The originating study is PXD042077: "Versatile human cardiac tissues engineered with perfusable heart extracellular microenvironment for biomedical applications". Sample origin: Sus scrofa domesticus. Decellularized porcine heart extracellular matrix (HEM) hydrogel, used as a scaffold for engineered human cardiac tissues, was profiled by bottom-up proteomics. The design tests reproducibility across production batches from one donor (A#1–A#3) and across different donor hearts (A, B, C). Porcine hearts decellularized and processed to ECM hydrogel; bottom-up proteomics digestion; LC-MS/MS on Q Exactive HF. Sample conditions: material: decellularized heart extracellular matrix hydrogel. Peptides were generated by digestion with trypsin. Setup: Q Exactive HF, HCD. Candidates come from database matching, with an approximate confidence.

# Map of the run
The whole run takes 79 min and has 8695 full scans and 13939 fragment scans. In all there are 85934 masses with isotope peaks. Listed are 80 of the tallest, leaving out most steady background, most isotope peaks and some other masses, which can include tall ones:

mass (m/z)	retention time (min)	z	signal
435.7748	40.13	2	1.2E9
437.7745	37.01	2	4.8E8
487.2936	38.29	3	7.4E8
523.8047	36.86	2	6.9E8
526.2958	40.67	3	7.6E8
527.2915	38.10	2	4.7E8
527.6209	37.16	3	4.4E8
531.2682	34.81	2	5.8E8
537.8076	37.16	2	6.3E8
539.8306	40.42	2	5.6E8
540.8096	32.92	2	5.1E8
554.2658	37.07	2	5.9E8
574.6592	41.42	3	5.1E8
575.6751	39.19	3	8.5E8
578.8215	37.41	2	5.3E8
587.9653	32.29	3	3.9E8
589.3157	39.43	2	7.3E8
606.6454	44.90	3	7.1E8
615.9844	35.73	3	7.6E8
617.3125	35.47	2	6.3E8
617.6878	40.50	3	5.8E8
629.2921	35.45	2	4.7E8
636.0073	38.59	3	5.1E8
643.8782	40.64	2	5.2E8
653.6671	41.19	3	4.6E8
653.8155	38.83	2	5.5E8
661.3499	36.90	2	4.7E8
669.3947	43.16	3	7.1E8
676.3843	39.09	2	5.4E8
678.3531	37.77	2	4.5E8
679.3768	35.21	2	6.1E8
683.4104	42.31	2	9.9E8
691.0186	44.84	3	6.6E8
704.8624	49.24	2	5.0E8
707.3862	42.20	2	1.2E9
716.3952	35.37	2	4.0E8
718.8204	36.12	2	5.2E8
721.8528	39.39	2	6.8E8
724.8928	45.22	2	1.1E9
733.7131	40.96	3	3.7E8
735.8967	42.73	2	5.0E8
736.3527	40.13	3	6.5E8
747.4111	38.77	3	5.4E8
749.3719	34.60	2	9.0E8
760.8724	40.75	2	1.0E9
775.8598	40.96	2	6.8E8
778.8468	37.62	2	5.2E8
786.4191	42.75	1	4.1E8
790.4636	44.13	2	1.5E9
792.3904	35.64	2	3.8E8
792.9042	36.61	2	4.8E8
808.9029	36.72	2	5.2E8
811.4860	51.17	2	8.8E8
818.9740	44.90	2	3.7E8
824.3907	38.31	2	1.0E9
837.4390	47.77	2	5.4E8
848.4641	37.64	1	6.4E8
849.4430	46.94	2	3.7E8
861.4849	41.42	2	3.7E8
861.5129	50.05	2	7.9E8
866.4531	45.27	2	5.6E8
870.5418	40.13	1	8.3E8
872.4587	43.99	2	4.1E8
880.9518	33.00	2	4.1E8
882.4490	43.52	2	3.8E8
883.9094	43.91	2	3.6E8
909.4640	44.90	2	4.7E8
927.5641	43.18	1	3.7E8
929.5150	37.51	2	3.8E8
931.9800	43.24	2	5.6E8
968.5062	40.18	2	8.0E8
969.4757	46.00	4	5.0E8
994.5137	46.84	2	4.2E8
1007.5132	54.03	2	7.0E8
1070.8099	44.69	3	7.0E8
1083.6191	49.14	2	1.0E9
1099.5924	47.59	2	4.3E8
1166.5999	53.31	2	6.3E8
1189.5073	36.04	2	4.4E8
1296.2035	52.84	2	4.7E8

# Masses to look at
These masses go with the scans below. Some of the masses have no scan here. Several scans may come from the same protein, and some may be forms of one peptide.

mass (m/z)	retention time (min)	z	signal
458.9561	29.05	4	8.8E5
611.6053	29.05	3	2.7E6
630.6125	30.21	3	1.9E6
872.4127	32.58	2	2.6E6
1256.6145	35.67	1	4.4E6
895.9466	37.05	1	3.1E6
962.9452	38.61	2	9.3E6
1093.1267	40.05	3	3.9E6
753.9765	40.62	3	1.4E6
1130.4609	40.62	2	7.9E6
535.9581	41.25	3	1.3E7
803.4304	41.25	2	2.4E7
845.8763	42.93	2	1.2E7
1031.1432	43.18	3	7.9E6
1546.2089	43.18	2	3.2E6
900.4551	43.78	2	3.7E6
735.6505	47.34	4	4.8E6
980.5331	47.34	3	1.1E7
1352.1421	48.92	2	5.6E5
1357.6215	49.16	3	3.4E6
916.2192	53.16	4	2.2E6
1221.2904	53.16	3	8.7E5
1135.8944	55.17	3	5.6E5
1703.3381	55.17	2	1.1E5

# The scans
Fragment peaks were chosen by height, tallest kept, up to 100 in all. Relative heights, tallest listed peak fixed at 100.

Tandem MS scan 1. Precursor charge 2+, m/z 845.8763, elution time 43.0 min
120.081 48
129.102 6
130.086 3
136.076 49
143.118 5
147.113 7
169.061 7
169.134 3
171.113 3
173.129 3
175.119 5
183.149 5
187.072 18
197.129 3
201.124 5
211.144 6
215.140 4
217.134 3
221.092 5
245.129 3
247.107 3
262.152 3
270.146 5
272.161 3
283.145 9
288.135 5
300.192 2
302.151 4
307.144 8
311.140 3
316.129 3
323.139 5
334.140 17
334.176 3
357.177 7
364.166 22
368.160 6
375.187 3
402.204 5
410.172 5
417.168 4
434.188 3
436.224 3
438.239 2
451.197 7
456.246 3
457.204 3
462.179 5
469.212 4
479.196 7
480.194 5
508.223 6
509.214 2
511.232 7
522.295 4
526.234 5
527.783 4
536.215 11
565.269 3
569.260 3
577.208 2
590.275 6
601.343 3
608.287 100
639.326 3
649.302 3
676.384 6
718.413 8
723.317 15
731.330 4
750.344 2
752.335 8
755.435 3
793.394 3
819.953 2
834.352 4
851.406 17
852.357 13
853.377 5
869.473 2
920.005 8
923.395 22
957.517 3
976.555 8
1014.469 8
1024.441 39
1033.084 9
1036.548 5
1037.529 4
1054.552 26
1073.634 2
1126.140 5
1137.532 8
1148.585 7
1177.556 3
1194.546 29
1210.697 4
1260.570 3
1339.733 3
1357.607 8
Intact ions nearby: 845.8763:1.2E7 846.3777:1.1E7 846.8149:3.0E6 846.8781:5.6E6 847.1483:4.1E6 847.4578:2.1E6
Plausible peptides:
  EGFYGLTAEDPFGC(+57.02)K [99%]
Source protein: Laminin subunit beta-1 (A0A8D1QYF3)
Fragment annotation: immonium F = 120.08 | y1-H2O+ = 129.10 | y1-NH3+ = 130.09 | immonium Y = 136.08 | int GL-CO = 143.12 | y1+ = 147.11 | b2-H2O+ = 169.06 | int GL = 171.11 | b2+ = 187.07 | int LT-H2O = 197.13 | int LT = 215.14 | int PF-CO = 217.13 | int YG = 221.09 | int PF = 245.13 | int GLT = 272.16 | int FY-CO = 283.15 | int PFG = 302.15 | y2+ = 307.14 | int FY = 311.14 | b3-H2O+ = 316.13 | b3+ = 334.14 | int YGL = 334.18 | y3+ = 364.17 | int GFY = 368.16 | int PFGC(+57.02) = 462.18 | b4-H2O+ = 479.20 | y4+ = 511.23 | b5-H2O+ = 536.22 | y5+ = 608.29 | b6-H2O+ = 649.30 | y6+ = 723.32 | b7-H2O+ = 750.34 | y7-H2O+ = 834.35 | y7+ = 852.36 | y8+ = 923.40 | y9+ = 1024.44 | y10+ = 1137.53 | y11+ = 1194.55 | y12+ = 1357.61
Likely also present: SSISVILTVEAVEHQVKPVFVEK/3 at m/z 846.81, with b4+ = 375.19 | y4+ = 522.30 | y6+ = 718.41 | y9+ = 1073.63 | y10+ = 1210.70 | y11+ = 1339.73

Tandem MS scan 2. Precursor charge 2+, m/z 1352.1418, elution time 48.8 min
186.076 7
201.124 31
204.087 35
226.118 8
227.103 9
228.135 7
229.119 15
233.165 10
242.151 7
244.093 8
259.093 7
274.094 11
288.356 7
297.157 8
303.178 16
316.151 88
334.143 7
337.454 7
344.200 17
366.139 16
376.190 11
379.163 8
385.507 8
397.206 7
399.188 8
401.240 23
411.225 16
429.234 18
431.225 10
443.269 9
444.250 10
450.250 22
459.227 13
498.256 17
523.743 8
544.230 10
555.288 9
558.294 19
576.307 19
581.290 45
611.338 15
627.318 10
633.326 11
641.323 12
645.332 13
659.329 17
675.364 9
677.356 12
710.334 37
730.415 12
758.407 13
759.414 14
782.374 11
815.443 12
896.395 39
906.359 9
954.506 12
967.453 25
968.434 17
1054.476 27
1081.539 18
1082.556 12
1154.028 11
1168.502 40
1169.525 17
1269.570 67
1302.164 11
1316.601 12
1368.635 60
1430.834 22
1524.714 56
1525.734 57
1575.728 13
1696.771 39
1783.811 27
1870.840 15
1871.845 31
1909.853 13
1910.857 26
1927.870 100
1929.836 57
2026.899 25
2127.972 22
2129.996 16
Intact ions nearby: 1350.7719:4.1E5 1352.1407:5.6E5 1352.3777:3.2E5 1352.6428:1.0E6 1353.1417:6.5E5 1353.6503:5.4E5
Plausible peptides:
  SLDIFTVGSSGDGVVTNSAWEMFQR [99%]
Source protein: Laminin subunit beta-1 (A0A8D1QYF3)
Fragment annotation: b2+ = 201.12 | int LD = 229.12 | y2+ = 303.18 | b3+ = 316.15 | int DIF = 376.19 | a4+ = 401.24 | b4-H2O+ = 411.23 | b4+ = 429.23 | y3+ = 450.25 | b5-H2O+ = 558.29 | b5+ = 576.31 | y4+ = 581.29 | b6-H2O+ = 659.33 | b6+ = 677.36 | y5+ = 710.33 | b7-H2O+ = 758.41 | b8-H2O+ = 815.44 | y6+ = 896.40 | y7+ = 967.45 | y8+ = 1054.48 | y9+ = 1168.50 | y10+ = 1269.57 | y11+ = 1368.64 | y13+ = 1524.71 | y15+ = 1696.77 | y16+ = 1783.81 | y17+ = 1870.84 | y17+ isotope = 1871.85 | y18-H2O+ = 1909.85 | y18-NH3+ = 1910.86 | y18+ = 1927.87 | y19+ = 2026.90 | y20+ = 2127.97

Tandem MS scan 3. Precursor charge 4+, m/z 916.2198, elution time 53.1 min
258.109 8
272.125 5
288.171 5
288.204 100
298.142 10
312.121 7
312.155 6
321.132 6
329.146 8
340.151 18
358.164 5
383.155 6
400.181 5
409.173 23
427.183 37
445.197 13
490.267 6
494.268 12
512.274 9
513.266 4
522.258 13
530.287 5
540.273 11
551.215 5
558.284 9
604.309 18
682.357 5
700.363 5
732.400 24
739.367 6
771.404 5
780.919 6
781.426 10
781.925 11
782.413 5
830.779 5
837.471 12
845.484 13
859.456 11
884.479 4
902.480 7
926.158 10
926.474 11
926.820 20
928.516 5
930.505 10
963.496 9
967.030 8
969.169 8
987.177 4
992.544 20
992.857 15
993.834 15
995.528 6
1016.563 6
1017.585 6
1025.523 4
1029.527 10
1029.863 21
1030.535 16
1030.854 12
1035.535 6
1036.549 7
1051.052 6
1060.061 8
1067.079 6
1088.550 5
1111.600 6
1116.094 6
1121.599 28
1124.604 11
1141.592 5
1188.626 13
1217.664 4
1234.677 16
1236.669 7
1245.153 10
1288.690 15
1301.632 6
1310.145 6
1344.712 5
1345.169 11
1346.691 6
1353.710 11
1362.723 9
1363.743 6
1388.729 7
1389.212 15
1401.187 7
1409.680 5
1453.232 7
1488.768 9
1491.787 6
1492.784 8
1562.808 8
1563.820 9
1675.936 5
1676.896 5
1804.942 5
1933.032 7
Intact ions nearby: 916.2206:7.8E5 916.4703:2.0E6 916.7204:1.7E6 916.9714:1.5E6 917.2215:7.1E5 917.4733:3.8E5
Plausible peptides:
  ELDSLQAEAESLENTVKELAEQLEFIKNSDIR [99%]
Source protein: Laminin subunit beta-1 (A0A8D1QYF3)
Fragment annotation: int EQ = 258.11 | int AEA = 272.13 | y2+ = 288.20 | int QAE = 329.15 | b3-H2O+ = 340.15 | b3+ = 358.16 | int QAEA = 400.18 | b4-H2O+ = 427.18 | b4+ = 445.20 | y4+ = 490.27 | a5+ = 530.29 | b5-H2O+ = 540.27 | b5+ = 558.28 | y5+ = 604.31 | y6+ = 732.40 | b7-H2O+ = 739.37 | y13++ = 781.93 | y7+ = 845.48 | y22+++ = 859.46 | y23+++ = 902.48 | y24+++ = 926.16 | y16++ = 967.03 | y25+++ = 969.17 | y8+ = 992.54 | y26+++ = 992.86 | y17++ = 1016.56 | y27+++ = 1035.54 | y18++ = 1067.08 | y9+ = 1121.60 | y20++ = 1188.63 | y10-NH3+ = 1217.66 | y10+ = 1234.68 | y21-NH3++ = 1236.67 | y21++ = 1245.15 | y22++ = 1288.69 | y11-H2O+ = 1344.71 | y11+ = 1362.72 | y24++ = 1388.73 | y25++ = 1453.23 | y26++ = 1488.77 | y12+ = 1491.79 | y12+ isotope = 1492.78 | y13+ = 1562.81 | y13+ isotope = 1563.82 | y15+ = 1804.94 | y16+ = 1933.03

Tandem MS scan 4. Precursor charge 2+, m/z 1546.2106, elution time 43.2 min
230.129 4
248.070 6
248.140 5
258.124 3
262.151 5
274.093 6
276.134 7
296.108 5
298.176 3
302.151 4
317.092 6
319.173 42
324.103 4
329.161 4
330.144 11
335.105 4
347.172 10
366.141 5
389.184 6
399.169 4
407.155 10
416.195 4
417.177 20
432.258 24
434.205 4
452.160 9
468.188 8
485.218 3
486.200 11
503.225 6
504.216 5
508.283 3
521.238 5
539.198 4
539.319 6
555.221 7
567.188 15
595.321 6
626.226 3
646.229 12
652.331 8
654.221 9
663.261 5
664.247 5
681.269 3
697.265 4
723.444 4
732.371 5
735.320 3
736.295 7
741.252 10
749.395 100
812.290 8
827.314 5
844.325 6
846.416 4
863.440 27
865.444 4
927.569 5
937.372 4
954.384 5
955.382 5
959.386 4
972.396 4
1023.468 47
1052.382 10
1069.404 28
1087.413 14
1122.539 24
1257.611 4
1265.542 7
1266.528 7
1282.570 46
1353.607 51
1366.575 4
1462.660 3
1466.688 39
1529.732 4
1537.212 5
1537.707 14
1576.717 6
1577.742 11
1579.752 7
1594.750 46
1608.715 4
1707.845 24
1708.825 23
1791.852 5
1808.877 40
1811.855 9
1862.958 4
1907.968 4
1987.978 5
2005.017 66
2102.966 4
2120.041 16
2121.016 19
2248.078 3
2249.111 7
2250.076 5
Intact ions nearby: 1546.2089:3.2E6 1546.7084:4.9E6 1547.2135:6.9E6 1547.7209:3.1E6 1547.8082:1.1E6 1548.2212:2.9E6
Plausible peptides:
  QFASSC(+57.02)YQDPVTLQLAC(+57.02)VC(+57.02)NPGYIGSR [99%]
Source protein: Laminin subunit beta-1 (A0A8D1QYF3)
Fragment annotation: int SC(+57.02) = 248.07 | a2+ = 248.14 | b2-H2O+ = 258.12 | y2+ = 262.15 | b2+ = 276.13 | int C(+57.02)Y-CO = 296.11 | int PVT = 298.18 | y3-NH3+ = 302.15 | int SSC(+57.02)-H2O = 317.09 | y3+ = 319.17 | int C(+57.02)Y = 324.10 | b3-H2O+ = 329.16 | b3-NH3+ = 330.14 | int SSC(+57.02) = 335.11 | b3+ = 347.17 | int YQD = 407.16 | b4-H2O+ = 416.20 | b4-NH3+ = 417.18 | y4+ = 432.26 | b4+ = 434.21 | int C(+57.02)YQ = 452.16 | b5-H2O+ = 503.23 | b5-NH3+ = 504.22 | b5+ = 521.24 | int PVTLQ = 539.32 | int C(+57.02)YQD = 567.19 | y5+ = 595.32 | b6-H2O+ = 663.26 | b6-NH3+ = 664.25 | b6+ = 681.27 | y7-NH3+ = 732.37 | y7+ = 749.40 | b7-NH3+ = 827.31 | b7+ = 844.33 | y8-NH3+ = 846.42 | y8+ = 863.44 | b8-H2O+ = 954.38 | b8-H2O+ isotope = 955.38 | b8+ = 972.40 | y9+ = 1023.47 | b9-H2O+ = 1069.40 | b9+ = 1087.41 | y10+ = 1122.54 | b11-H2O+ = 1265.54 | b11-NH3+ = 1266.53 | y11+ = 1282.57 | y12+ = 1353.61 | b12-H2O+ = 1366.58 | y13+ = 1466.69 | precursor-H2O++ = 1537.21 | precursor-NH3++ = 1537.71 | y14-NH3+ = 1577.74 | y14+ = 1594.75 | b14-NH3+ = 1608.72 | y15+ = 1707.85 | b16-H2O+ = 1791.85 | y16+ = 1808.88 | y17+ = 1907.97 | y18-NH3+ = 1987.98 | y18+ = 2005.02 | y19+ = 2120.04 | y20+ = 2248.08

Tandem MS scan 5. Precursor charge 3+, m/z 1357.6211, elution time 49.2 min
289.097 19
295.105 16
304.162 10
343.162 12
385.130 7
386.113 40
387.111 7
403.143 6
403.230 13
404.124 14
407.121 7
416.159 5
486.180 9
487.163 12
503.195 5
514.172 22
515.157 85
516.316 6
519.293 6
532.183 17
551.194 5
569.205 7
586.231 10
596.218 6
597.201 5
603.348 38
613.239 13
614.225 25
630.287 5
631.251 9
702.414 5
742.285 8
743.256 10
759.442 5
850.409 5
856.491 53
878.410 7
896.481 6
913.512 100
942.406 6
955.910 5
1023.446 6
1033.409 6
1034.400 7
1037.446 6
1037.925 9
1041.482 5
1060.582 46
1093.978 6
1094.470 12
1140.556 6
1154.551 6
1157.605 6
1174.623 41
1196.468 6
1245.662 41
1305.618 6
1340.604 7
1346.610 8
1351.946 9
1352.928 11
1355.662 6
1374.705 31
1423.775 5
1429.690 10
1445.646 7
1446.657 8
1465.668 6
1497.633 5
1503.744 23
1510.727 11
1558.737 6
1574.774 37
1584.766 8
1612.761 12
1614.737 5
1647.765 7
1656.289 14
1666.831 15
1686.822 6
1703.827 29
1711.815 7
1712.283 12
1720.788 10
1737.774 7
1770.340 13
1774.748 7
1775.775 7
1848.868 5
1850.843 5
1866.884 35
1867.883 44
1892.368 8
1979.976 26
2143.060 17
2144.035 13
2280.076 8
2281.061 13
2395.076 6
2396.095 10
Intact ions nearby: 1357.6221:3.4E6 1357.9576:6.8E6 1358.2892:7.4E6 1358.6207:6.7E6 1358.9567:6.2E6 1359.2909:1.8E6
Plausible peptides:
  QC(+57.02)NEVESGFYFTTLDHYIYEAEEANFGPGVSIVER [99%]
Source protein: Laminin subunit beta-1 (A0A8D1QYF3)
Fragment annotation: b2+ = 289.10 | y2+ = 304.16 | int NEV = 343.16 | b3-H2O+ = 385.13 | b3-NH3+ = 386.11 | b3+ = 403.14 | y3+ = 403.23 | int C(+57.02)NE = 404.12 | int DHY = 416.16 | int C(+57.02)NEV = 503.20 | b4-H2O+ = 514.17 | b4-NH3+ = 515.16 | y4+ = 516.32 | b4+ = 532.18 | y5+ = 603.35 | b5-H2O+ = 613.24 | b5-NH3+ = 614.23 | b5+ = 631.25 | y6+ = 702.41 | b6-H2O+ = 742.29 | y7+ = 759.44 | y8+ = 856.49 | y9-NH3+ = 896.48 | y9+ = 913.51 | b16-H2O++ = 955.91 | b9-H2O+ = 1033.41 | b9-NH3+ = 1034.40 | b17-H2O++ = 1037.45 | b17-NH3++ = 1037.93 | y10+ = 1060.58 | b18-H2O++ = 1093.98 | b18-NH3++ = 1094.47 | y20++ = 1140.56 | y11-NH3+ = 1157.61 | y11+ = 1174.62 | b10-H2O+ = 1196.47 | y12+ = 1245.66 | precursor-NH3+++ = 1351.95 | y24++ = 1355.66 | y13+ = 1374.71 | b25-NH3++ = 1497.63 | y14+ = 1503.74 | y26++ = 1510.73 | y15+ = 1574.77 | y28++ = 1612.76 | y29-NH3++ = 1647.77 | y29++ = 1656.29 | y16-NH3+ = 1686.82 | y16+ = 1703.83 | y30-H2O++ = 1711.82 | y30-NH3++ = 1712.28 | y30++ = 1720.79 | y31++ = 1770.34 | b15-NH3+ = 1774.75 | y17-H2O+ = 1848.87 | y17+ = 1866.88 | y17+ isotope = 1867.88 | y18+ = 1979.98 | y19+ = 2143.06 | y20+ = 2280.08 | y20+ isotope = 2281.06

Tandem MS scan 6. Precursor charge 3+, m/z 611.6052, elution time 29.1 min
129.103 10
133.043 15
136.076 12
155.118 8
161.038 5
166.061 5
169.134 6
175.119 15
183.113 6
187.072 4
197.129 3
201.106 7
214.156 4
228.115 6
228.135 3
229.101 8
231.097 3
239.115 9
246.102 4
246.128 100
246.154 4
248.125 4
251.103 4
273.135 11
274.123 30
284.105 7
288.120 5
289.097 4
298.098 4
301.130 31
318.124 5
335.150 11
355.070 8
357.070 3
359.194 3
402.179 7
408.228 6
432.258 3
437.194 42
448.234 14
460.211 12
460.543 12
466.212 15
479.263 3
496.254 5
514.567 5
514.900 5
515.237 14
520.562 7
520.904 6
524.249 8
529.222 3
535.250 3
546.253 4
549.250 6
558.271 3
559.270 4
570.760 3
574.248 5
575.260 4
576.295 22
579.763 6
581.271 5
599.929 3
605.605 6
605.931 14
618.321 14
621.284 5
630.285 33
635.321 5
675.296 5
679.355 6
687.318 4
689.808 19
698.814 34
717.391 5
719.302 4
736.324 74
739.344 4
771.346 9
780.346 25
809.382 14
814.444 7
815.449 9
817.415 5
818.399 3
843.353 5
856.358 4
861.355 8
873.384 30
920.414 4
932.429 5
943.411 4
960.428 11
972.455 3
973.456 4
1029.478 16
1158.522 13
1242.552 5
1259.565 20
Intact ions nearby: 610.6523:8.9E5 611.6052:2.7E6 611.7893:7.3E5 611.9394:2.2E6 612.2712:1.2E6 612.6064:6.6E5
Plausible peptides:
  C(+57.02)LYHTEGVHC(+57.02)QLC(+57.02)R [99%]
Source protein: Laminin subunit beta-1 (A0A8D1QYF3)
Fragment annotation: a1+ = 133.04 | immonium Y = 136.08 | y1+ = 175.12 | int EG = 187.07 | int TE = 231.10 | int HT = 239.12 | a2+ = 246.13 | int YH-CO = 273.14 | b2+ = 274.12 | int TEG = 288.12 | int C(+57.02)Q = 289.10 | int HC(+57.02) = 298.10 | int YH = 301.13 | y2-NH3+ = 318.12 | y2+ = 335.15 | int YHT = 402.18 | b3+ = 437.19 | y3+ = 448.23 | y11+++ = 466.21 | y8++ = 515.24 | a4+ = 546.25 | b9++ = 549.25 | y4-NH3+ = 559.27 | y9-H2O++ = 570.76 | b4+ = 574.25 | y4+ = 576.30 | y9++ = 579.76 | precursor-H2O+++ = 605.61 | precursor-NH3+++ = 605.93 | y10-H2O++ = 621.28 | y10++ = 630.29 | b5+ = 675.30 | y11-H2O++ = 689.81 | y11++ = 698.81 | y5-NH3+ = 719.30 | y5+ = 736.32 | y12-H2O++ = 771.35 | y12++ = 780.35 | b7-H2O+ = 843.35 | y6-NH3+ = 856.36 | b7+ = 861.36 | y6+ = 873.38 | a8+ = 932.43 | b8+ = 960.43 | y7+ = 972.46 | y7+ isotope = 973.46 | y8+ = 1029.48 | y9+ = 1158.52 | y10-NH3+ = 1242.55 | y10+ = 1259.57

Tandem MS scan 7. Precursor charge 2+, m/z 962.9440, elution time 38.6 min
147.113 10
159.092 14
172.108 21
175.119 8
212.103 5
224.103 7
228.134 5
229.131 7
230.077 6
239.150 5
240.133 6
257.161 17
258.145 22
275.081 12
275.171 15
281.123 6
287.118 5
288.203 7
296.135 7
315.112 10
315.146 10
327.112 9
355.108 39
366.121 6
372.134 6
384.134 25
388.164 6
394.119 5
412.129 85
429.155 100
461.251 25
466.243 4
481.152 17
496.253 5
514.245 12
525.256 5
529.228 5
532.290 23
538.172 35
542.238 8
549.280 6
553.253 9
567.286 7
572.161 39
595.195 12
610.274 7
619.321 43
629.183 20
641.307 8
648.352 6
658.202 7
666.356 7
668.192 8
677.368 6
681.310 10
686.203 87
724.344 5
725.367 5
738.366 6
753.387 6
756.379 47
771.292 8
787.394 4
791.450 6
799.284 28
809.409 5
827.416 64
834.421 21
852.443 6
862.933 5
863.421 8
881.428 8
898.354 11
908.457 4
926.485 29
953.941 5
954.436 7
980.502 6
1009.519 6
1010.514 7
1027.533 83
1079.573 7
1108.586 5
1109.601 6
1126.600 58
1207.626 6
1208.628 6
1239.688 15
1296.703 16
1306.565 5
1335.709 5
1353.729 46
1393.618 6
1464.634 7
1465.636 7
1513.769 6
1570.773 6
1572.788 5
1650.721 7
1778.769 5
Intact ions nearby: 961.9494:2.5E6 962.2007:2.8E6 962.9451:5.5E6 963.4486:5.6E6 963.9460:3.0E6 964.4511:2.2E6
Plausible peptides:
  C(+39.99)GGPGC(+57.02)GGLVTVAHSAWQK [75%]
Source protein: Laminin subunit beta-1 (A0A8D1QYF3), if the peptide is right
Fragment annotation: y1+ = 147.11 | immonium W = 159.09 | int GGP = 212.10 | int GGL = 228.13 | y2-H2O+ = 257.16 | y2-NH3+ = 258.15 | int GC(+57.02)G = 275.08 | y2+ = 275.17 | int AHS = 296.14 | int PGC(+57.02) = 315.11 | int WQ = 315.15 | a4+ = 327.11 | b4+ = 355.11 | int GPGC(+57.02) = 372.13 | a5+ = 384.13 | int C(+57.02)GGL = 388.16 | b5-H2O+ = 394.12 | b5+ = 412.13 | int PGC(+57.02)GG = 429.16 | y3+ = 461.25 | y4+ = 532.29 | int PGC(+57.02)GGL = 542.24 | b6+ = 572.16 | y5+ = 619.32 | b7+ = 629.18 | b8-H2O+ = 668.19 | y13++ = 677.37 | b8+ = 686.20 | y6-H2O+ = 738.37 | y6+ = 756.38 | a9+ = 771.29 | b9+ = 799.28 | y7-H2O+ = 809.41 | y7+ = 827.42 | y16++ = 834.42 | y17++ = 862.93 | b10+ = 898.35 | y8+ = 926.49 | precursor-H2O++ = 953.94 | precursor-NH3++ = 954.44 | y9-H2O+ = 1009.52 | y9-NH3+ = 1010.51 | y9+ = 1027.53 | y10-H2O+ = 1108.59 | y10+ = 1126.60 | y11+ = 1239.69 | y12+ = 1296.70 | b14+ = 1306.57 | y13-H2O+ = 1335.71 | y13+ = 1353.73 | b16+ = 1464.63 | b16+ isotope = 1465.64 | y14+ = 1513.77 | y15+ = 1570.77 | b17+ = 1650.72 | b18+ = 1778.77

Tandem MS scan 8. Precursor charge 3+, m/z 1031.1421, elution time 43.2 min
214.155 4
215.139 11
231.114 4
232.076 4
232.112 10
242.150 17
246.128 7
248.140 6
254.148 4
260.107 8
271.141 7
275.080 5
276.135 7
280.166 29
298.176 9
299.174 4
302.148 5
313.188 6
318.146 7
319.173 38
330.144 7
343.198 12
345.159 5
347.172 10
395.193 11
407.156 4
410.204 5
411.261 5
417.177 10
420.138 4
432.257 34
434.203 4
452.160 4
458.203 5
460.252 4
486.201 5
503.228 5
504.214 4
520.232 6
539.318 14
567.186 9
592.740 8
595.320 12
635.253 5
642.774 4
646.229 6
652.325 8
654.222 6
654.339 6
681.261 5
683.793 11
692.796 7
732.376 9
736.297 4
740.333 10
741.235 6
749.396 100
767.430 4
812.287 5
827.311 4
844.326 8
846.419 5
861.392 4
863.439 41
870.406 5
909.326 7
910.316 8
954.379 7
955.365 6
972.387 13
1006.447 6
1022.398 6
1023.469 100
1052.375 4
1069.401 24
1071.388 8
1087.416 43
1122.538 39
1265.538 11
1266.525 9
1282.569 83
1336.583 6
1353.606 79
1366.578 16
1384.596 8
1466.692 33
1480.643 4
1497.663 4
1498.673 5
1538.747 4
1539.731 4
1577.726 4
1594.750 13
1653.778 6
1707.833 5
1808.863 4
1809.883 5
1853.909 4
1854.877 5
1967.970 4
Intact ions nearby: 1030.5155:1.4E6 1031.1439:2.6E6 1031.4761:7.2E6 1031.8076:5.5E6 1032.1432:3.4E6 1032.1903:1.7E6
The same neutral mass as scan 4, at another charge and at about the same time. Recurring here: scan 4's y8+, y9+, y10+, y11+, y12+, y13+, y14+ and y15+.
Plausible peptides:
  QFASSC(+57.02)YQDPVTLQLAC(+57.02)VC(+57.02)NPGYIGSR [99%]
Source protein: Laminin subunit beta-1 (A0A8D1QYF3)
Fragment annotation: int LQ-CO = 214.16 | int TL = 215.14 | int AC(+57.02) = 232.08 | int C(+57.02)V-CO = 232.11 | int LQ = 242.15 | a2+ = 248.14 | int C(+57.02)V = 260.11 | int C(+57.02)N = 275.08 | b2+ = 276.14 | int PVT-H2O = 280.17 | int PVT = 298.18 | y3-NH3+ = 302.15 | int QLA = 313.19 | int PGY = 318.15 | y3+ = 319.17 | b3-NH3+ = 330.14 | int TLQ = 343.20 | int LAC(+57.02) = 345.16 | b3+ = 347.17 | int YQD = 407.16 | int PVTL = 411.26 | b4-NH3+ = 417.18 | int C(+57.02)VC(+57.02) = 420.14 | y4+ = 432.26 | b4+ = 434.20 | int C(+57.02)YQ = 452.16 | b5-H2O+ = 503.23 | b5-NH3+ = 504.21 | int PVTLQ = 539.32 | int C(+57.02)YQD = 567.19 | y5+ = 595.32 | b6+ = 681.26 | y7-NH3+ = 732.38 | y7+ = 749.40 | b7-NH3+ = 827.31 | b7+ = 844.33 | y8-NH3+ = 846.42 | y8+ = 863.44 | b8-H2O+ = 954.38 | b8-NH3+ = 955.37 | b8+ = 972.39 | y9-NH3+ = 1006.45 | y9+ = 1023.47 | b9-H2O+ = 1069.40 | b9+ = 1087.42 | y10+ = 1122.54 | b11-H2O+ = 1265.54 | y11+ = 1282.57 | y12-NH3+ = 1336.58 | y12+ = 1353.61 | b12-H2O+ = 1366.58 | b12+ = 1384.60 | y13+ = 1466.69 | b13-NH3+ = 1480.64 | b13+ = 1497.66 | b13+ isotope = 1498.67 | y14-NH3+ = 1577.73 | y14+ = 1594.75 | y15+ = 1707.83

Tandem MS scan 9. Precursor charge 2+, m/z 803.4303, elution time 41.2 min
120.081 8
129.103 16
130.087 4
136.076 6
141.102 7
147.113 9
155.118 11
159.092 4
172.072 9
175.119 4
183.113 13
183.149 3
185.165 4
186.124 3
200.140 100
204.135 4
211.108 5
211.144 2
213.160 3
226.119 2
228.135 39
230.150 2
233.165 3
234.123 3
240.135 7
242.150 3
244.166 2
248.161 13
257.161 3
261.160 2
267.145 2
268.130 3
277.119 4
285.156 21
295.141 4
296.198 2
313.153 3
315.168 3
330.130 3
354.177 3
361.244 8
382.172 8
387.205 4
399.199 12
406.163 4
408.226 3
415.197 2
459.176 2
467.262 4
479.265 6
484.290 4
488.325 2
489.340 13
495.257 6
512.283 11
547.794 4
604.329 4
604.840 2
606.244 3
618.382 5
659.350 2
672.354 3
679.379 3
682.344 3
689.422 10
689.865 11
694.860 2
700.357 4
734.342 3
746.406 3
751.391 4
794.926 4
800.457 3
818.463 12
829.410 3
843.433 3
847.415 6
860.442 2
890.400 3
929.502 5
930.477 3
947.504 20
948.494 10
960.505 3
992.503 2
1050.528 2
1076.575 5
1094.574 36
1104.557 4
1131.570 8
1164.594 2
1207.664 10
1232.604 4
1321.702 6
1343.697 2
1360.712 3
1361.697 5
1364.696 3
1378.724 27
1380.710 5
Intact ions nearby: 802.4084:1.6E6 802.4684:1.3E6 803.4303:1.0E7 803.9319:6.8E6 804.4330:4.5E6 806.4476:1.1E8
Plausible peptides:
  NIGNLFEEAEKLTK [99%]
Source protein: Laminin subunit beta-1 (A0A8D1QYF3)
Fragment annotation: immonium F = 120.08 | y1-H2O+ = 129.10 | y1-NH3+ = 130.09 | y1+ = 147.11 | int GN = 172.07 | a2+ = 200.14 | b2-NH3+ = 211.11 | b2+ = 228.14 | y2-H2O+ = 230.15 | int LF-CO = 233.17 | y2+ = 248.16 | a3+ = 257.16 | int LF = 261.16 | b3-H2O+ = 267.15 | b3-NH3+ = 268.13 | int FE = 277.12 | b3+ = 285.16 | int EEA = 330.13 | y3+ = 361.24 | b4-NH3+ = 382.17 | b4+ = 399.20 | int FEE = 406.16 | int EEAE = 459.18 | a5+ = 484.29 | y4+ = 489.34 | b5-NH3+ = 495.26 | b5+ = 512.28 | y9++ = 547.79 | y10++ = 604.33 | y5+ = 618.38 | b6+ = 659.35 | y6+ = 689.42 | y12++ = 689.87 | y13++ = 746.41 | y7-H2O+ = 800.46 | y7+ = 818.46 | y8-H2O+ = 929.50 | y8-NH3+ = 930.48 | y8+ = 947.50 | y9+ = 1094.57 | y10+ = 1207.66 | y11+ = 1321.70 | y12-H2O+ = 1360.71 | y12-NH3+ = 1361.70 | y12+ = 1378.72

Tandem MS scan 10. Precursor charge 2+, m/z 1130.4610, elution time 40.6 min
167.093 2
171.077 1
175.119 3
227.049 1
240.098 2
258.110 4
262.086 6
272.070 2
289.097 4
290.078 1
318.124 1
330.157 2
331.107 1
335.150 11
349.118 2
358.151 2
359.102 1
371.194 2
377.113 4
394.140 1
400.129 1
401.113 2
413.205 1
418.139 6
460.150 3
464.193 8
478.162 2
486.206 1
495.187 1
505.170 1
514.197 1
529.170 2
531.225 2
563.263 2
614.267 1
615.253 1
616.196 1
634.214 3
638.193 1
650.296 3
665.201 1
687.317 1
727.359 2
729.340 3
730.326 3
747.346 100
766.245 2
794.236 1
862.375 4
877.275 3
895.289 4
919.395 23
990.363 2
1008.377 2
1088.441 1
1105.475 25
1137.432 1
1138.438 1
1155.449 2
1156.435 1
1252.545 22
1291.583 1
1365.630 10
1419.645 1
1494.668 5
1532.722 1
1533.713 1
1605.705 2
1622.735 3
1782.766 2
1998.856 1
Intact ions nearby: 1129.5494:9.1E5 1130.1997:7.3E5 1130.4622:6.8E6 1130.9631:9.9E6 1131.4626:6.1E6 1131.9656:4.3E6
Plausible peptides:
  TC(+57.02)SEC(+57.02)QELFWGDPSVEC(+57.02)R [99%]
Source protein: Laminin subunit beta-1 (A0A8D1QYF3)
Fragment annotation: y1+ = 175.12 | int QE-H2O = 240.10 | int QE = 258.11 | b2+ = 262.09 | int EC(+57.02)-H2O = 272.07 | int C(+57.02)Q = 289.10 | int EC(+57.02) = 290.08 | y2-NH3+ = 318.12 | b3-H2O+ = 331.11 | y2+ = 335.15 | b3+ = 349.12 | int C(+57.02)SE-H2O = 359.10 | int QEL = 371.19 | int C(+57.02)SE = 377.11 | int EC(+57.02)Q-H2O = 400.13 | int PSVE = 413.21 | int EC(+57.02)Q = 418.14 | b4-H2O+ = 460.15 | y3+ = 464.19 | b4+ = 478.16 | int SEC(+57.02)Q = 505.17 | int C(+57.02)QEL = 531.23 | y4+ = 563.26 | b5+ = 638.19 | y5+ = 650.30 | y6-H2O+ = 729.34 | y6-NH3+ = 730.33 | y6+ = 747.35 | b6+ = 766.25 | y7+ = 862.38 | b7-H2O+ = 877.28 | b7+ = 895.29 | y8+ = 919.40 | b8-H2O+ = 990.36 | b8+ = 1008.38 | y9-NH3+ = 1088.44 | y9+ = 1105.48 | b9-H2O+ = 1137.43 | b9-H2O+ isotope = 1138.44 | b9+ = 1155.45 | y10+ = 1252.55 | y11+ = 1365.63 | y12+ = 1494.67 | y13-NH3+ = 1605.71 | y13+ = 1622.74 | y14+ = 1782.77

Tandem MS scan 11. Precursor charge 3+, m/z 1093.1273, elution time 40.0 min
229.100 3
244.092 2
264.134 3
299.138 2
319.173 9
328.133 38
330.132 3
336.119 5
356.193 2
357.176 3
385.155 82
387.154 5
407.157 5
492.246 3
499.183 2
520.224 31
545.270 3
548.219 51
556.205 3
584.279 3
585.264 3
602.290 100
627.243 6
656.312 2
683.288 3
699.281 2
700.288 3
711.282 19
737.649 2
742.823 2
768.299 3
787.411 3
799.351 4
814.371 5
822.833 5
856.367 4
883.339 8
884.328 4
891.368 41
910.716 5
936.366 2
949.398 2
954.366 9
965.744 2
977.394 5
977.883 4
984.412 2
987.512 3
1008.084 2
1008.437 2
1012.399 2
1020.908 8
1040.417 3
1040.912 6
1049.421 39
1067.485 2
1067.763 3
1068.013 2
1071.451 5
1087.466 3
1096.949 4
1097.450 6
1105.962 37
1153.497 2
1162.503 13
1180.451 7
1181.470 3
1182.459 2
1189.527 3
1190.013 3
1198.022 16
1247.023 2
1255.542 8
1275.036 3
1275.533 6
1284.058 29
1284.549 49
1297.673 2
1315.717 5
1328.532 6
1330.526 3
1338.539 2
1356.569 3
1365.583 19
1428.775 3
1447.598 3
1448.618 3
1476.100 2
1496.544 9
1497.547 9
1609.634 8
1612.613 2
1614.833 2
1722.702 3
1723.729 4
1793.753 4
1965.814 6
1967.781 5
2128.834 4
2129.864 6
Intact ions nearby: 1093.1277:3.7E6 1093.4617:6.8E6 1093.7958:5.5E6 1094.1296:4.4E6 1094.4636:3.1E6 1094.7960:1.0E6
Plausible peptides:
  C(+39.99)LAGYYGDAIIGSGDHC(+57.02)RPC(+57.02)PC(+57.02)PDGPESGR [70%]
Source protein: Laminin subunit beta-1 (A0A8D1QYF3), if the peptide is right
Fragment annotation: a2+ = 229.10 | int GDA = 244.09 | y5-H2O++ = 264.13 | y3+ = 319.17 | b3+ = 328.13 | int YGD = 336.12 | int GDAI = 357.18 | b4+ = 385.16 | int YGDA = 407.16 | int YYGD = 499.18 | a5+ = 520.22 | y5+ = 545.27 | b5+ = 548.22 | y6-H2O+ = 584.28 | y6-NH3+ = 585.26 | y6+ = 602.29 | a6+ = 683.29 | y7-NH3+ = 700.29 | b6+ = 711.28 | y13++ = 742.82 | b7+ = 768.30 | y8+ = 814.37 | y14++ = 822.83 | b8+ = 883.34 | y15++ = 891.37 | b9-H2O+ = 936.37 | b9+ = 954.37 | y17++ = 977.39 | y18-NH3++ = 1012.40 | y18++ = 1020.91 | y19-H2O++ = 1040.42 | y19-NH3++ = 1040.91 | y19++ = 1049.42 | y10+ = 1071.45 | y20-H2O++ = 1096.95 | y20-NH3++ = 1097.45 | y20++ = 1105.96 | y21-H2O++ = 1153.50 | y21++ = 1162.50 | y22++ = 1198.02 | y23-NH3++ = 1247.02 | y23++ = 1255.54 | y24-H2O++ = 1275.04 | y24-NH3++ = 1275.53 | y24++ = 1284.06 | y24++ isotope = 1284.55 | y12+ = 1328.53 | b24++ = 1338.54 | y25-H2O++ = 1356.57 | y25++ = 1365.58

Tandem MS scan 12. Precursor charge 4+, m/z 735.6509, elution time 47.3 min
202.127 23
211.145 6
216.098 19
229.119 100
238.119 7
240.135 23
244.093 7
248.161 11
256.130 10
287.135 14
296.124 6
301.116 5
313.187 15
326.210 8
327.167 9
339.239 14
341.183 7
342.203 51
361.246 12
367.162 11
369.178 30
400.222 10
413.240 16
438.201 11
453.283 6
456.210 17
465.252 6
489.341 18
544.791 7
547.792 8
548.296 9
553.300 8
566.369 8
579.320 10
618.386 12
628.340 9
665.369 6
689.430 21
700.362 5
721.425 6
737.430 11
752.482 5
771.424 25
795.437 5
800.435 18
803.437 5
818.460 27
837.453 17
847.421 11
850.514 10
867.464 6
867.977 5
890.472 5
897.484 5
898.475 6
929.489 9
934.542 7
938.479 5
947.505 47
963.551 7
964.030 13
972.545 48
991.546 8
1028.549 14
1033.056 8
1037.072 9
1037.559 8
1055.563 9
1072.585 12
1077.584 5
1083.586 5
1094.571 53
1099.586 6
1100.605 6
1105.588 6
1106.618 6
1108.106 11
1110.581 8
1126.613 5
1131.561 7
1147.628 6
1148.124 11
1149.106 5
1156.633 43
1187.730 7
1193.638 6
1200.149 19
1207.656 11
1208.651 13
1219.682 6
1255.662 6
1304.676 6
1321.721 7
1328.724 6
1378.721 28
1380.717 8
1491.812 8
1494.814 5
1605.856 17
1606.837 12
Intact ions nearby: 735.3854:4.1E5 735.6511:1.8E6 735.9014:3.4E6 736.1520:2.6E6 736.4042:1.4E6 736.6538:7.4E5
Compared with scan 9, this peptide measures about 1333.73 Da heavier. The peaks in common include that scan's y6+, y7+, y8+, y9+, y9++, y10+, y11+ and y12+.
Plausible peptides:
  DILAQSPAAEPLKNIGNLFEEAEKLTK [99%]
Source protein: Laminin subunit beta-1 (A0A8D1QYF3)
Fragment annotation: int PL = 211.15 | int QS = 216.10 | b2+ = 229.12 | int SPA-H2O = 238.12 | int PAA = 240.14 | y2+ = 248.16 | int SPA = 256.13 | int AQS = 287.14 | int LAQ = 313.19 | int SPAA = 327.17 | int PLK = 339.24 | b3+ = 342.20 | y3+ = 361.25 | int PAAE = 369.18 | int LAQS = 400.22 | b4+ = 413.24 | int PLKN = 453.28 | y8-H2O++ = 465.25 | y4+ = 489.34 | y9++ = 547.79 | y9++ isotope = 548.30 | int PLKNI = 566.37 | y5+ = 618.39 | b6+ = 628.34 | y6+ = 689.43 | y21+++ = 771.42 | y22+++ = 800.44 | y14++ = 803.44 | y7+ = 818.46 | b9+ = 867.46 | y8-H2O+ = 929.49 | y8+ = 947.51 | y17-H2O++ = 963.55 | y17-NH3++ = 964.03 | y17++ = 972.55 | y18-NH3++ = 1028.55 | y18++ = 1037.07 | y19++ = 1072.59 | y9+ = 1094.57 | y20-NH3++ = 1099.59 | y20++ = 1108.11 | y21-H2O++ = 1147.63 | y21-NH3++ = 1148.12 | y21++ = 1156.63 | y22++ = 1200.15 | y10+ = 1207.66 | y10+ isotope = 1208.65 | y23-NH3++ = 1255.66 | y11-NH3+ = 1304.68 | y11+ = 1321.72 | y12+ = 1378.72 | y13+ = 1491.81 | y14+ = 1605.86

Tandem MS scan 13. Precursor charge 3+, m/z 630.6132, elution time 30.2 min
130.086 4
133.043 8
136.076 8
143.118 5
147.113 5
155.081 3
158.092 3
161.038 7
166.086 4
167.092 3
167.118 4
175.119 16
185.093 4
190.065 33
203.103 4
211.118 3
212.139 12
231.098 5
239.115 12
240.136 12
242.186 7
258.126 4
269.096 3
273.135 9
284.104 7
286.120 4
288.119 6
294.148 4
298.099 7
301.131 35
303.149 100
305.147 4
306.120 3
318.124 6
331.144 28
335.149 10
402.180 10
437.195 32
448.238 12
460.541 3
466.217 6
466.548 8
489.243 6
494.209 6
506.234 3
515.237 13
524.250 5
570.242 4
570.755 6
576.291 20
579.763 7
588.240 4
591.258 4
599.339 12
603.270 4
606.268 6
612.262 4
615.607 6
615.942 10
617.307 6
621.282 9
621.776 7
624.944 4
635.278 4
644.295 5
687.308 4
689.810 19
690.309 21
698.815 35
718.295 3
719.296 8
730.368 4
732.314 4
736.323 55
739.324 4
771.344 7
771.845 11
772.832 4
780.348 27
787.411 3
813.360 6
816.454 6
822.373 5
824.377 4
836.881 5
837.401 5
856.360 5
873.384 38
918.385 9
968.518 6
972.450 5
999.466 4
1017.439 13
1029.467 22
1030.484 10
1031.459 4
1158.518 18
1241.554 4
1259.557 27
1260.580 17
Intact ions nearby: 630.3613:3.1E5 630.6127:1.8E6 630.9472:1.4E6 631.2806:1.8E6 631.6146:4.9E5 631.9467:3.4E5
Compared with scan 6, this peptide measures about 57.02 Da heavier. The peaks in common include scan 6's y7+, y8+, y8++, y9+, y9++, y10+, y11++ and y12++. Shifted by that mass: scan 6's b2+ to 331.14, b3+ to 494.21, b5+ to 732.31, b7+ to 918.39, b8+ to 1017.44.
Plausible peptides:
  (+57.02)-C(+57.02)LYHTEGVHC(+57.02)QLC(+57.02)R [75%]
Source protein: Laminin subunit beta-1 (A0A8D1QYF3), if the peptide is right
Fragment annotation: immonium C(cam) = 133.04 | immonium Y = 136.08 | y1-NH3+ = 158.09 | y1+ = 175.12 | a1+ = 190.07 | int TE-CO = 203.10 | int HT-CO = 211.12 | int TE = 231.10 | int HT = 239.12 | int YH-CO = 273.14 | int TEG = 288.12 | int HC(+57.02) = 298.10 | int YH = 301.13 | a2+ = 303.15 | y2-NH3+ = 318.12 | b2+ = 331.14 | y2+ = 335.15 | int YHT = 402.18 | y6++ = 437.20 | y3+ = 448.24 | a3+ = 466.22 | b3+ = 494.21 | y8++ = 515.24 | y9-H2O++ = 570.76 | y4+ = 576.29 | y9++ = 579.76 | y10-H2O++ = 621.28 | y10-NH3++ = 621.78 | precursor-NH3+++ = 624.94 | y11-H2O++ = 689.81 | y11-NH3++ = 690.31 | y11++ = 698.82 | y5-NH3+ = 719.30 | b5+ = 732.31 | y5+ = 736.32 | y12-H2O++ = 771.34 | y12-H2O++ isotope = 771.85 | y12++ = 780.35 | y13++ = 836.88 | y6-NH3+ = 856.36 | y6+ = 873.38 | b7+ = 918.39 | y7+ = 972.45 | b8+ = 1017.44 | y8+ = 1029.47 | y9+ = 1158.52 | y10-H2O+ = 1241.55 | y10+ = 1259.56

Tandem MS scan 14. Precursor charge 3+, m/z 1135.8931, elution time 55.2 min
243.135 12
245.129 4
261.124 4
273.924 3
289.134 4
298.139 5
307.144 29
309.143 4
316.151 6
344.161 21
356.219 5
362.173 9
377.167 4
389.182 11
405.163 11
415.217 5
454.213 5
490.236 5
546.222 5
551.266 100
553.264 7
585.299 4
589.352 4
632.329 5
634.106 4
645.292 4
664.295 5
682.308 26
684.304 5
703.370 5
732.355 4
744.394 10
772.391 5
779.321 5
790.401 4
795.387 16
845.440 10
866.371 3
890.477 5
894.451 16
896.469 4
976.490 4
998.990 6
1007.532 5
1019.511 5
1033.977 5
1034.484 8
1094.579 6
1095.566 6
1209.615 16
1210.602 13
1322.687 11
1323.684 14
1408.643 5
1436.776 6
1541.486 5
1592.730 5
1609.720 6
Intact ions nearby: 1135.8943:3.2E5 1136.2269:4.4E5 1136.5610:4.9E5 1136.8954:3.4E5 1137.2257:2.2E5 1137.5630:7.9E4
Plausible peptides:
  LELPQYTSSDSSVDSPYTLIDSLVLMPFC(+57.02)K [99%]
Source protein: Laminin subunit beta-1 (A0A8D1QYF3)
Fragment annotation: b2+ = 243.14 | int PF = 245.13 | int PY = 261.12 | y2-H2O+ = 289.13 | int IDS-H2O = 298.14 | y2+ = 307.14 | int IDS = 316.15 | int PYT-H2O = 344.16 | b3+ = 356.22 | int PYT = 362.17 | int PQY = 389.18 | int PFC(+57.02) = 405.16 | int DSLV = 415.22 | y3+ = 454.21 | y4+ = 551.27 | int PQYTSS = 664.30 | y5+ = 682.31 | int PYTLID = 703.37 | b6+ = 744.39 | y6+ = 795.39 | b7+ = 845.44 | y7+ = 894.45 | y8+ = 1007.53 | b9+ = 1019.51 | y9+ = 1094.58 | y10+ = 1209.62 | y11+ = 1322.69 | y11+ isotope = 1323.68 | b15+ = 1609.72

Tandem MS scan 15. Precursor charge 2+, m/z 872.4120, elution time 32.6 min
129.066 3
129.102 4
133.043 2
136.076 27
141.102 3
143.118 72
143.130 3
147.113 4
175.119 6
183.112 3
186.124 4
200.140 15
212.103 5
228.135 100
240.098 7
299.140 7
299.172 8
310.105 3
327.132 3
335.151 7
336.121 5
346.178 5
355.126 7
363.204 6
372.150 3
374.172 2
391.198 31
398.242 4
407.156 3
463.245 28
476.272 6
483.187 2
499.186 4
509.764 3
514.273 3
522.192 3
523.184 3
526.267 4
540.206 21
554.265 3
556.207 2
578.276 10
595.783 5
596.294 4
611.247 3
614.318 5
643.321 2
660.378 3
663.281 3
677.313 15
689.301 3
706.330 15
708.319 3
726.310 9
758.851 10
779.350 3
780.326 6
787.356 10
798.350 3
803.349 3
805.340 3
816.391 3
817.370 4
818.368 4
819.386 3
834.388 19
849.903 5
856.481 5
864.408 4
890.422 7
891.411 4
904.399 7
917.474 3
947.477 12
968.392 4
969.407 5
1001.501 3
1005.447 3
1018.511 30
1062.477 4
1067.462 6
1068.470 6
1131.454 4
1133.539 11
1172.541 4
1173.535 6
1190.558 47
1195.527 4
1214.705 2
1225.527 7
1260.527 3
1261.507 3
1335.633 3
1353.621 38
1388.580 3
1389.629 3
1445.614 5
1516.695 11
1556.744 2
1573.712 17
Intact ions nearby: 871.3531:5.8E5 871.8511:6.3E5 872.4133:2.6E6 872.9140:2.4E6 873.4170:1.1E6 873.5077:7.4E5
Plausible peptides:
  (+57.02)-LGYYGDALQQDC(+57.02)RK [80%]
Source protein: Laminin subunit beta-1 (A0A8D1QYF3), if the peptide is right
Fragment annotation: y1-H2O+ = 129.10 | immonium C(cam) = 133.04 | immonium Y = 136.08 | a1+ = 143.12 | y1+ = 147.11 | a2+ = 200.14 | b2+ = 228.14 | int YY-CO = 299.14 | int YY = 327.13 | int YGD = 336.12 | a3+ = 363.20 | int QQD = 372.15 | b3+ = 391.20 | int YGDA = 407.16 | y3+ = 463.25 | int YYGD = 499.19 | y8++ = 509.76 | a4+ = 526.27 | b4+ = 554.27 | y4+ = 578.28 | y10++ = 595.78 | y11++ = 677.31 | y5-NH3+ = 689.30 | y5+ = 706.33 | b6+ = 726.31 | y12++ = 758.85 | y13++ = 787.36 | y6-H2O+ = 816.39 | y6-NH3+ = 817.37 | y6-NH3+ isotope = 818.37 | y6+ = 834.39 | y7+ = 947.48 | y8+ = 1018.51 | y9+ = 1133.54 | y10-H2O+ = 1172.54 | y10-NH3+ = 1173.54 | y10+ = 1190.56 | y11+ = 1353.62 | y12+ = 1516.70 | y13+ = 1573.71

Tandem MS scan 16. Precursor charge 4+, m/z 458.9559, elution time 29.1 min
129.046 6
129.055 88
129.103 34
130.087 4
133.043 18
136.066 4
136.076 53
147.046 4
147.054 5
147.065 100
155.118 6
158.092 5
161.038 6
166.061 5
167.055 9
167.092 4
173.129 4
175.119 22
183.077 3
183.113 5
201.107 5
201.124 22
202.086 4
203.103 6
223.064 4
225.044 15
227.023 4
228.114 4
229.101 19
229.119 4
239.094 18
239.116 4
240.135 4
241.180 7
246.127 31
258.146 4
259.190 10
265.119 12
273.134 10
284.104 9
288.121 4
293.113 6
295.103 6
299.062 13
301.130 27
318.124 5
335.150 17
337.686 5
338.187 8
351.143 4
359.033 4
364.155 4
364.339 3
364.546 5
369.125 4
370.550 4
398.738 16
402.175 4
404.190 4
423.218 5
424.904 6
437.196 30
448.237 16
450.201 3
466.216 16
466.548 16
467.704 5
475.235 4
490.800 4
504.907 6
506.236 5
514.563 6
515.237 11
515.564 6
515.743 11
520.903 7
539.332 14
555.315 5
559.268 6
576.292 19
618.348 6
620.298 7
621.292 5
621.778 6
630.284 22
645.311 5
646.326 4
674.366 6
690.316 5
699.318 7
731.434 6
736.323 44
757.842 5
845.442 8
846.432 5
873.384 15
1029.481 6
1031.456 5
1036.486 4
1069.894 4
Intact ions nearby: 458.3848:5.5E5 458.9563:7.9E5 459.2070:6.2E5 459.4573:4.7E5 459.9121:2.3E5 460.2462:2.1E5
The same neutral mass as scan 6, in a different charge state and at about the same time. The peaks in common include scan 6's y3+, y4+, y5+, y6+, y8+, y8++, y10++ and y11+++.
Plausible peptides:
  C(+57.02)LYHTEGVHC(+57.02)QLC(+57.02)R [99%]
Source protein: Laminin subunit beta-1 (A0A8D1QYF3)
Fragment annotation: a1+ = 133.04 | immonium Y = 136.08 | y1-NH3+ = 158.09 | y1+ = 175.12 | a2+ = 246.13 | int TEG = 288.12 | y2-NH3+ = 318.12 | y2+ = 335.15 | int YHT = 402.18 | y6++ = 437.20 | y3+ = 448.24 | y11+++ = 466.22 | y11+++ isotope = 466.55 | y8++ = 515.24 | y8++ isotope = 515.74 | y4-NH3+ = 559.27 | y4+ = 576.29 | y10-NH3++ = 621.78 | y10++ = 630.28 | y5+ = 736.32 | y6+ = 873.38 | y8+ = 1029.48

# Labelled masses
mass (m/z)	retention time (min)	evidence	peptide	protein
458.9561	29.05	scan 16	C(+57.02)LYHTEGVHC(+57.02)QLC(+57.02)R	Laminin subunit beta-1 (A0A8D1QYF3)
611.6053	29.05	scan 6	C(+57.02)LYHTEGVHC(+57.02)QLC(+57.02)R	Laminin subunit beta-1 (A0A8D1QYF3)
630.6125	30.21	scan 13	(+57.02)-C(+57.02)LYHTEGVHC(+57.02)QLC(+57.02)R (uncertain)	Laminin subunit beta-1 (A0A8D1QYF3), if the peptide is right
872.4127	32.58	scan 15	(+57.02)-LGYYGDALQQDC(+57.02)RK (uncertain)	Laminin subunit beta-1 (A0A8D1QYF3), if the peptide is right
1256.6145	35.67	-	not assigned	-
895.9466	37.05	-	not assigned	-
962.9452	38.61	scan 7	C(+39.99)GGPGC(+57.02)GGLVTVAHSAWQK (uncertain)	Laminin subunit beta-1 (A0A8D1QYF3), if the peptide is right
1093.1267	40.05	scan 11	C(+39.99)LAGYYGDAIIGSGDHC(+57.02)RPC(+57.02)PC(+57.02)PDGPESGR (uncertain)	Laminin subunit beta-1 (A0A8D1QYF3), if the peptide is right
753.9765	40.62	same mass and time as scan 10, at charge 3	TC(+57.02)SEC(+57.02)QELFWGDPSVEC(+57.02)R	Laminin subunit beta-1 (A0A8D1QYF3)
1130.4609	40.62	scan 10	TC(+57.02)SEC(+57.02)QELFWGDPSVEC(+57.02)R	Laminin subunit beta-1 (A0A8D1QYF3)
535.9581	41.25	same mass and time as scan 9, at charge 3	NIGNLFEEAEKLTK	Laminin subunit beta-1 (A0A8D1QYF3)
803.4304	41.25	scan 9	NIGNLFEEAEKLTK	Laminin subunit beta-1 (A0A8D1QYF3)
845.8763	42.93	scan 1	EGFYGLTAEDPFGC(+57.02)K	Laminin subunit beta-1 (A0A8D1QYF3)
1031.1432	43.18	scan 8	QFASSC(+57.02)YQDPVTLQLAC(+57.02)VC(+57.02)NPGYIGSR	Laminin subunit beta-1 (A0A8D1QYF3)
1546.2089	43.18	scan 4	QFASSC(+57.02)YQDPVTLQLAC(+57.02)VC(+57.02)NPGYIGSR	Laminin subunit beta-1 (A0A8D1QYF3)
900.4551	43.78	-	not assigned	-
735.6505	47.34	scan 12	DILAQSPAAEPLKNIGNLFEEAEKLTK	Laminin subunit beta-1 (A0A8D1QYF3)
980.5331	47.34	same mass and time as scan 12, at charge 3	DILAQSPAAEPLKNIGNLFEEAEKLTK	Laminin subunit beta-1 (A0A8D1QYF3)
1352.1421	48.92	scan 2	SLDIFTVGSSGDGVVTNSAWEMFQR	Laminin subunit beta-1 (A0A8D1QYF3)
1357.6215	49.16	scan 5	QC(+57.02)NEVESGFYFTTLDHYIYEAEEANFGPGVSIVER	Laminin subunit beta-1 (A0A8D1QYF3)
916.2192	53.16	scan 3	ELDSLQAEAESLENTVKELAEQLEFIKNSDIR	Laminin subunit beta-1 (A0A8D1QYF3)
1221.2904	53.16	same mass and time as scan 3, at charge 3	ELDSLQAEAESLENTVKELAEQLEFIKNSDIR	Laminin subunit beta-1 (A0A8D1QYF3)
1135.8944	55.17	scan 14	LELPQYTSSDSSVDSPYTLIDSLVLMPFC(+57.02)K	Laminin subunit beta-1 (A0A8D1QYF3)
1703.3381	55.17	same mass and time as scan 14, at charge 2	LELPQYTSSDSSVDSPYTLIDSLVLMPFC(+57.02)K	Laminin subunit beta-1 (A0A8D1QYF3)

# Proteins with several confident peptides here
- Scans 1, 2, 3, 4, 5, 6, 8, 9, 10, 12, 14 and 16: 10 peptides of Laminin subunit beta-1 (A0A8D1QYF3). These scans cover residues 536-550, 633-667, 776-830, 1022-1048, 1094-1107, 1207-1224, 1326-1352 and 1378-1409 of its 1848 residues. Scans 7, 11, 13 and 15 may belong here too.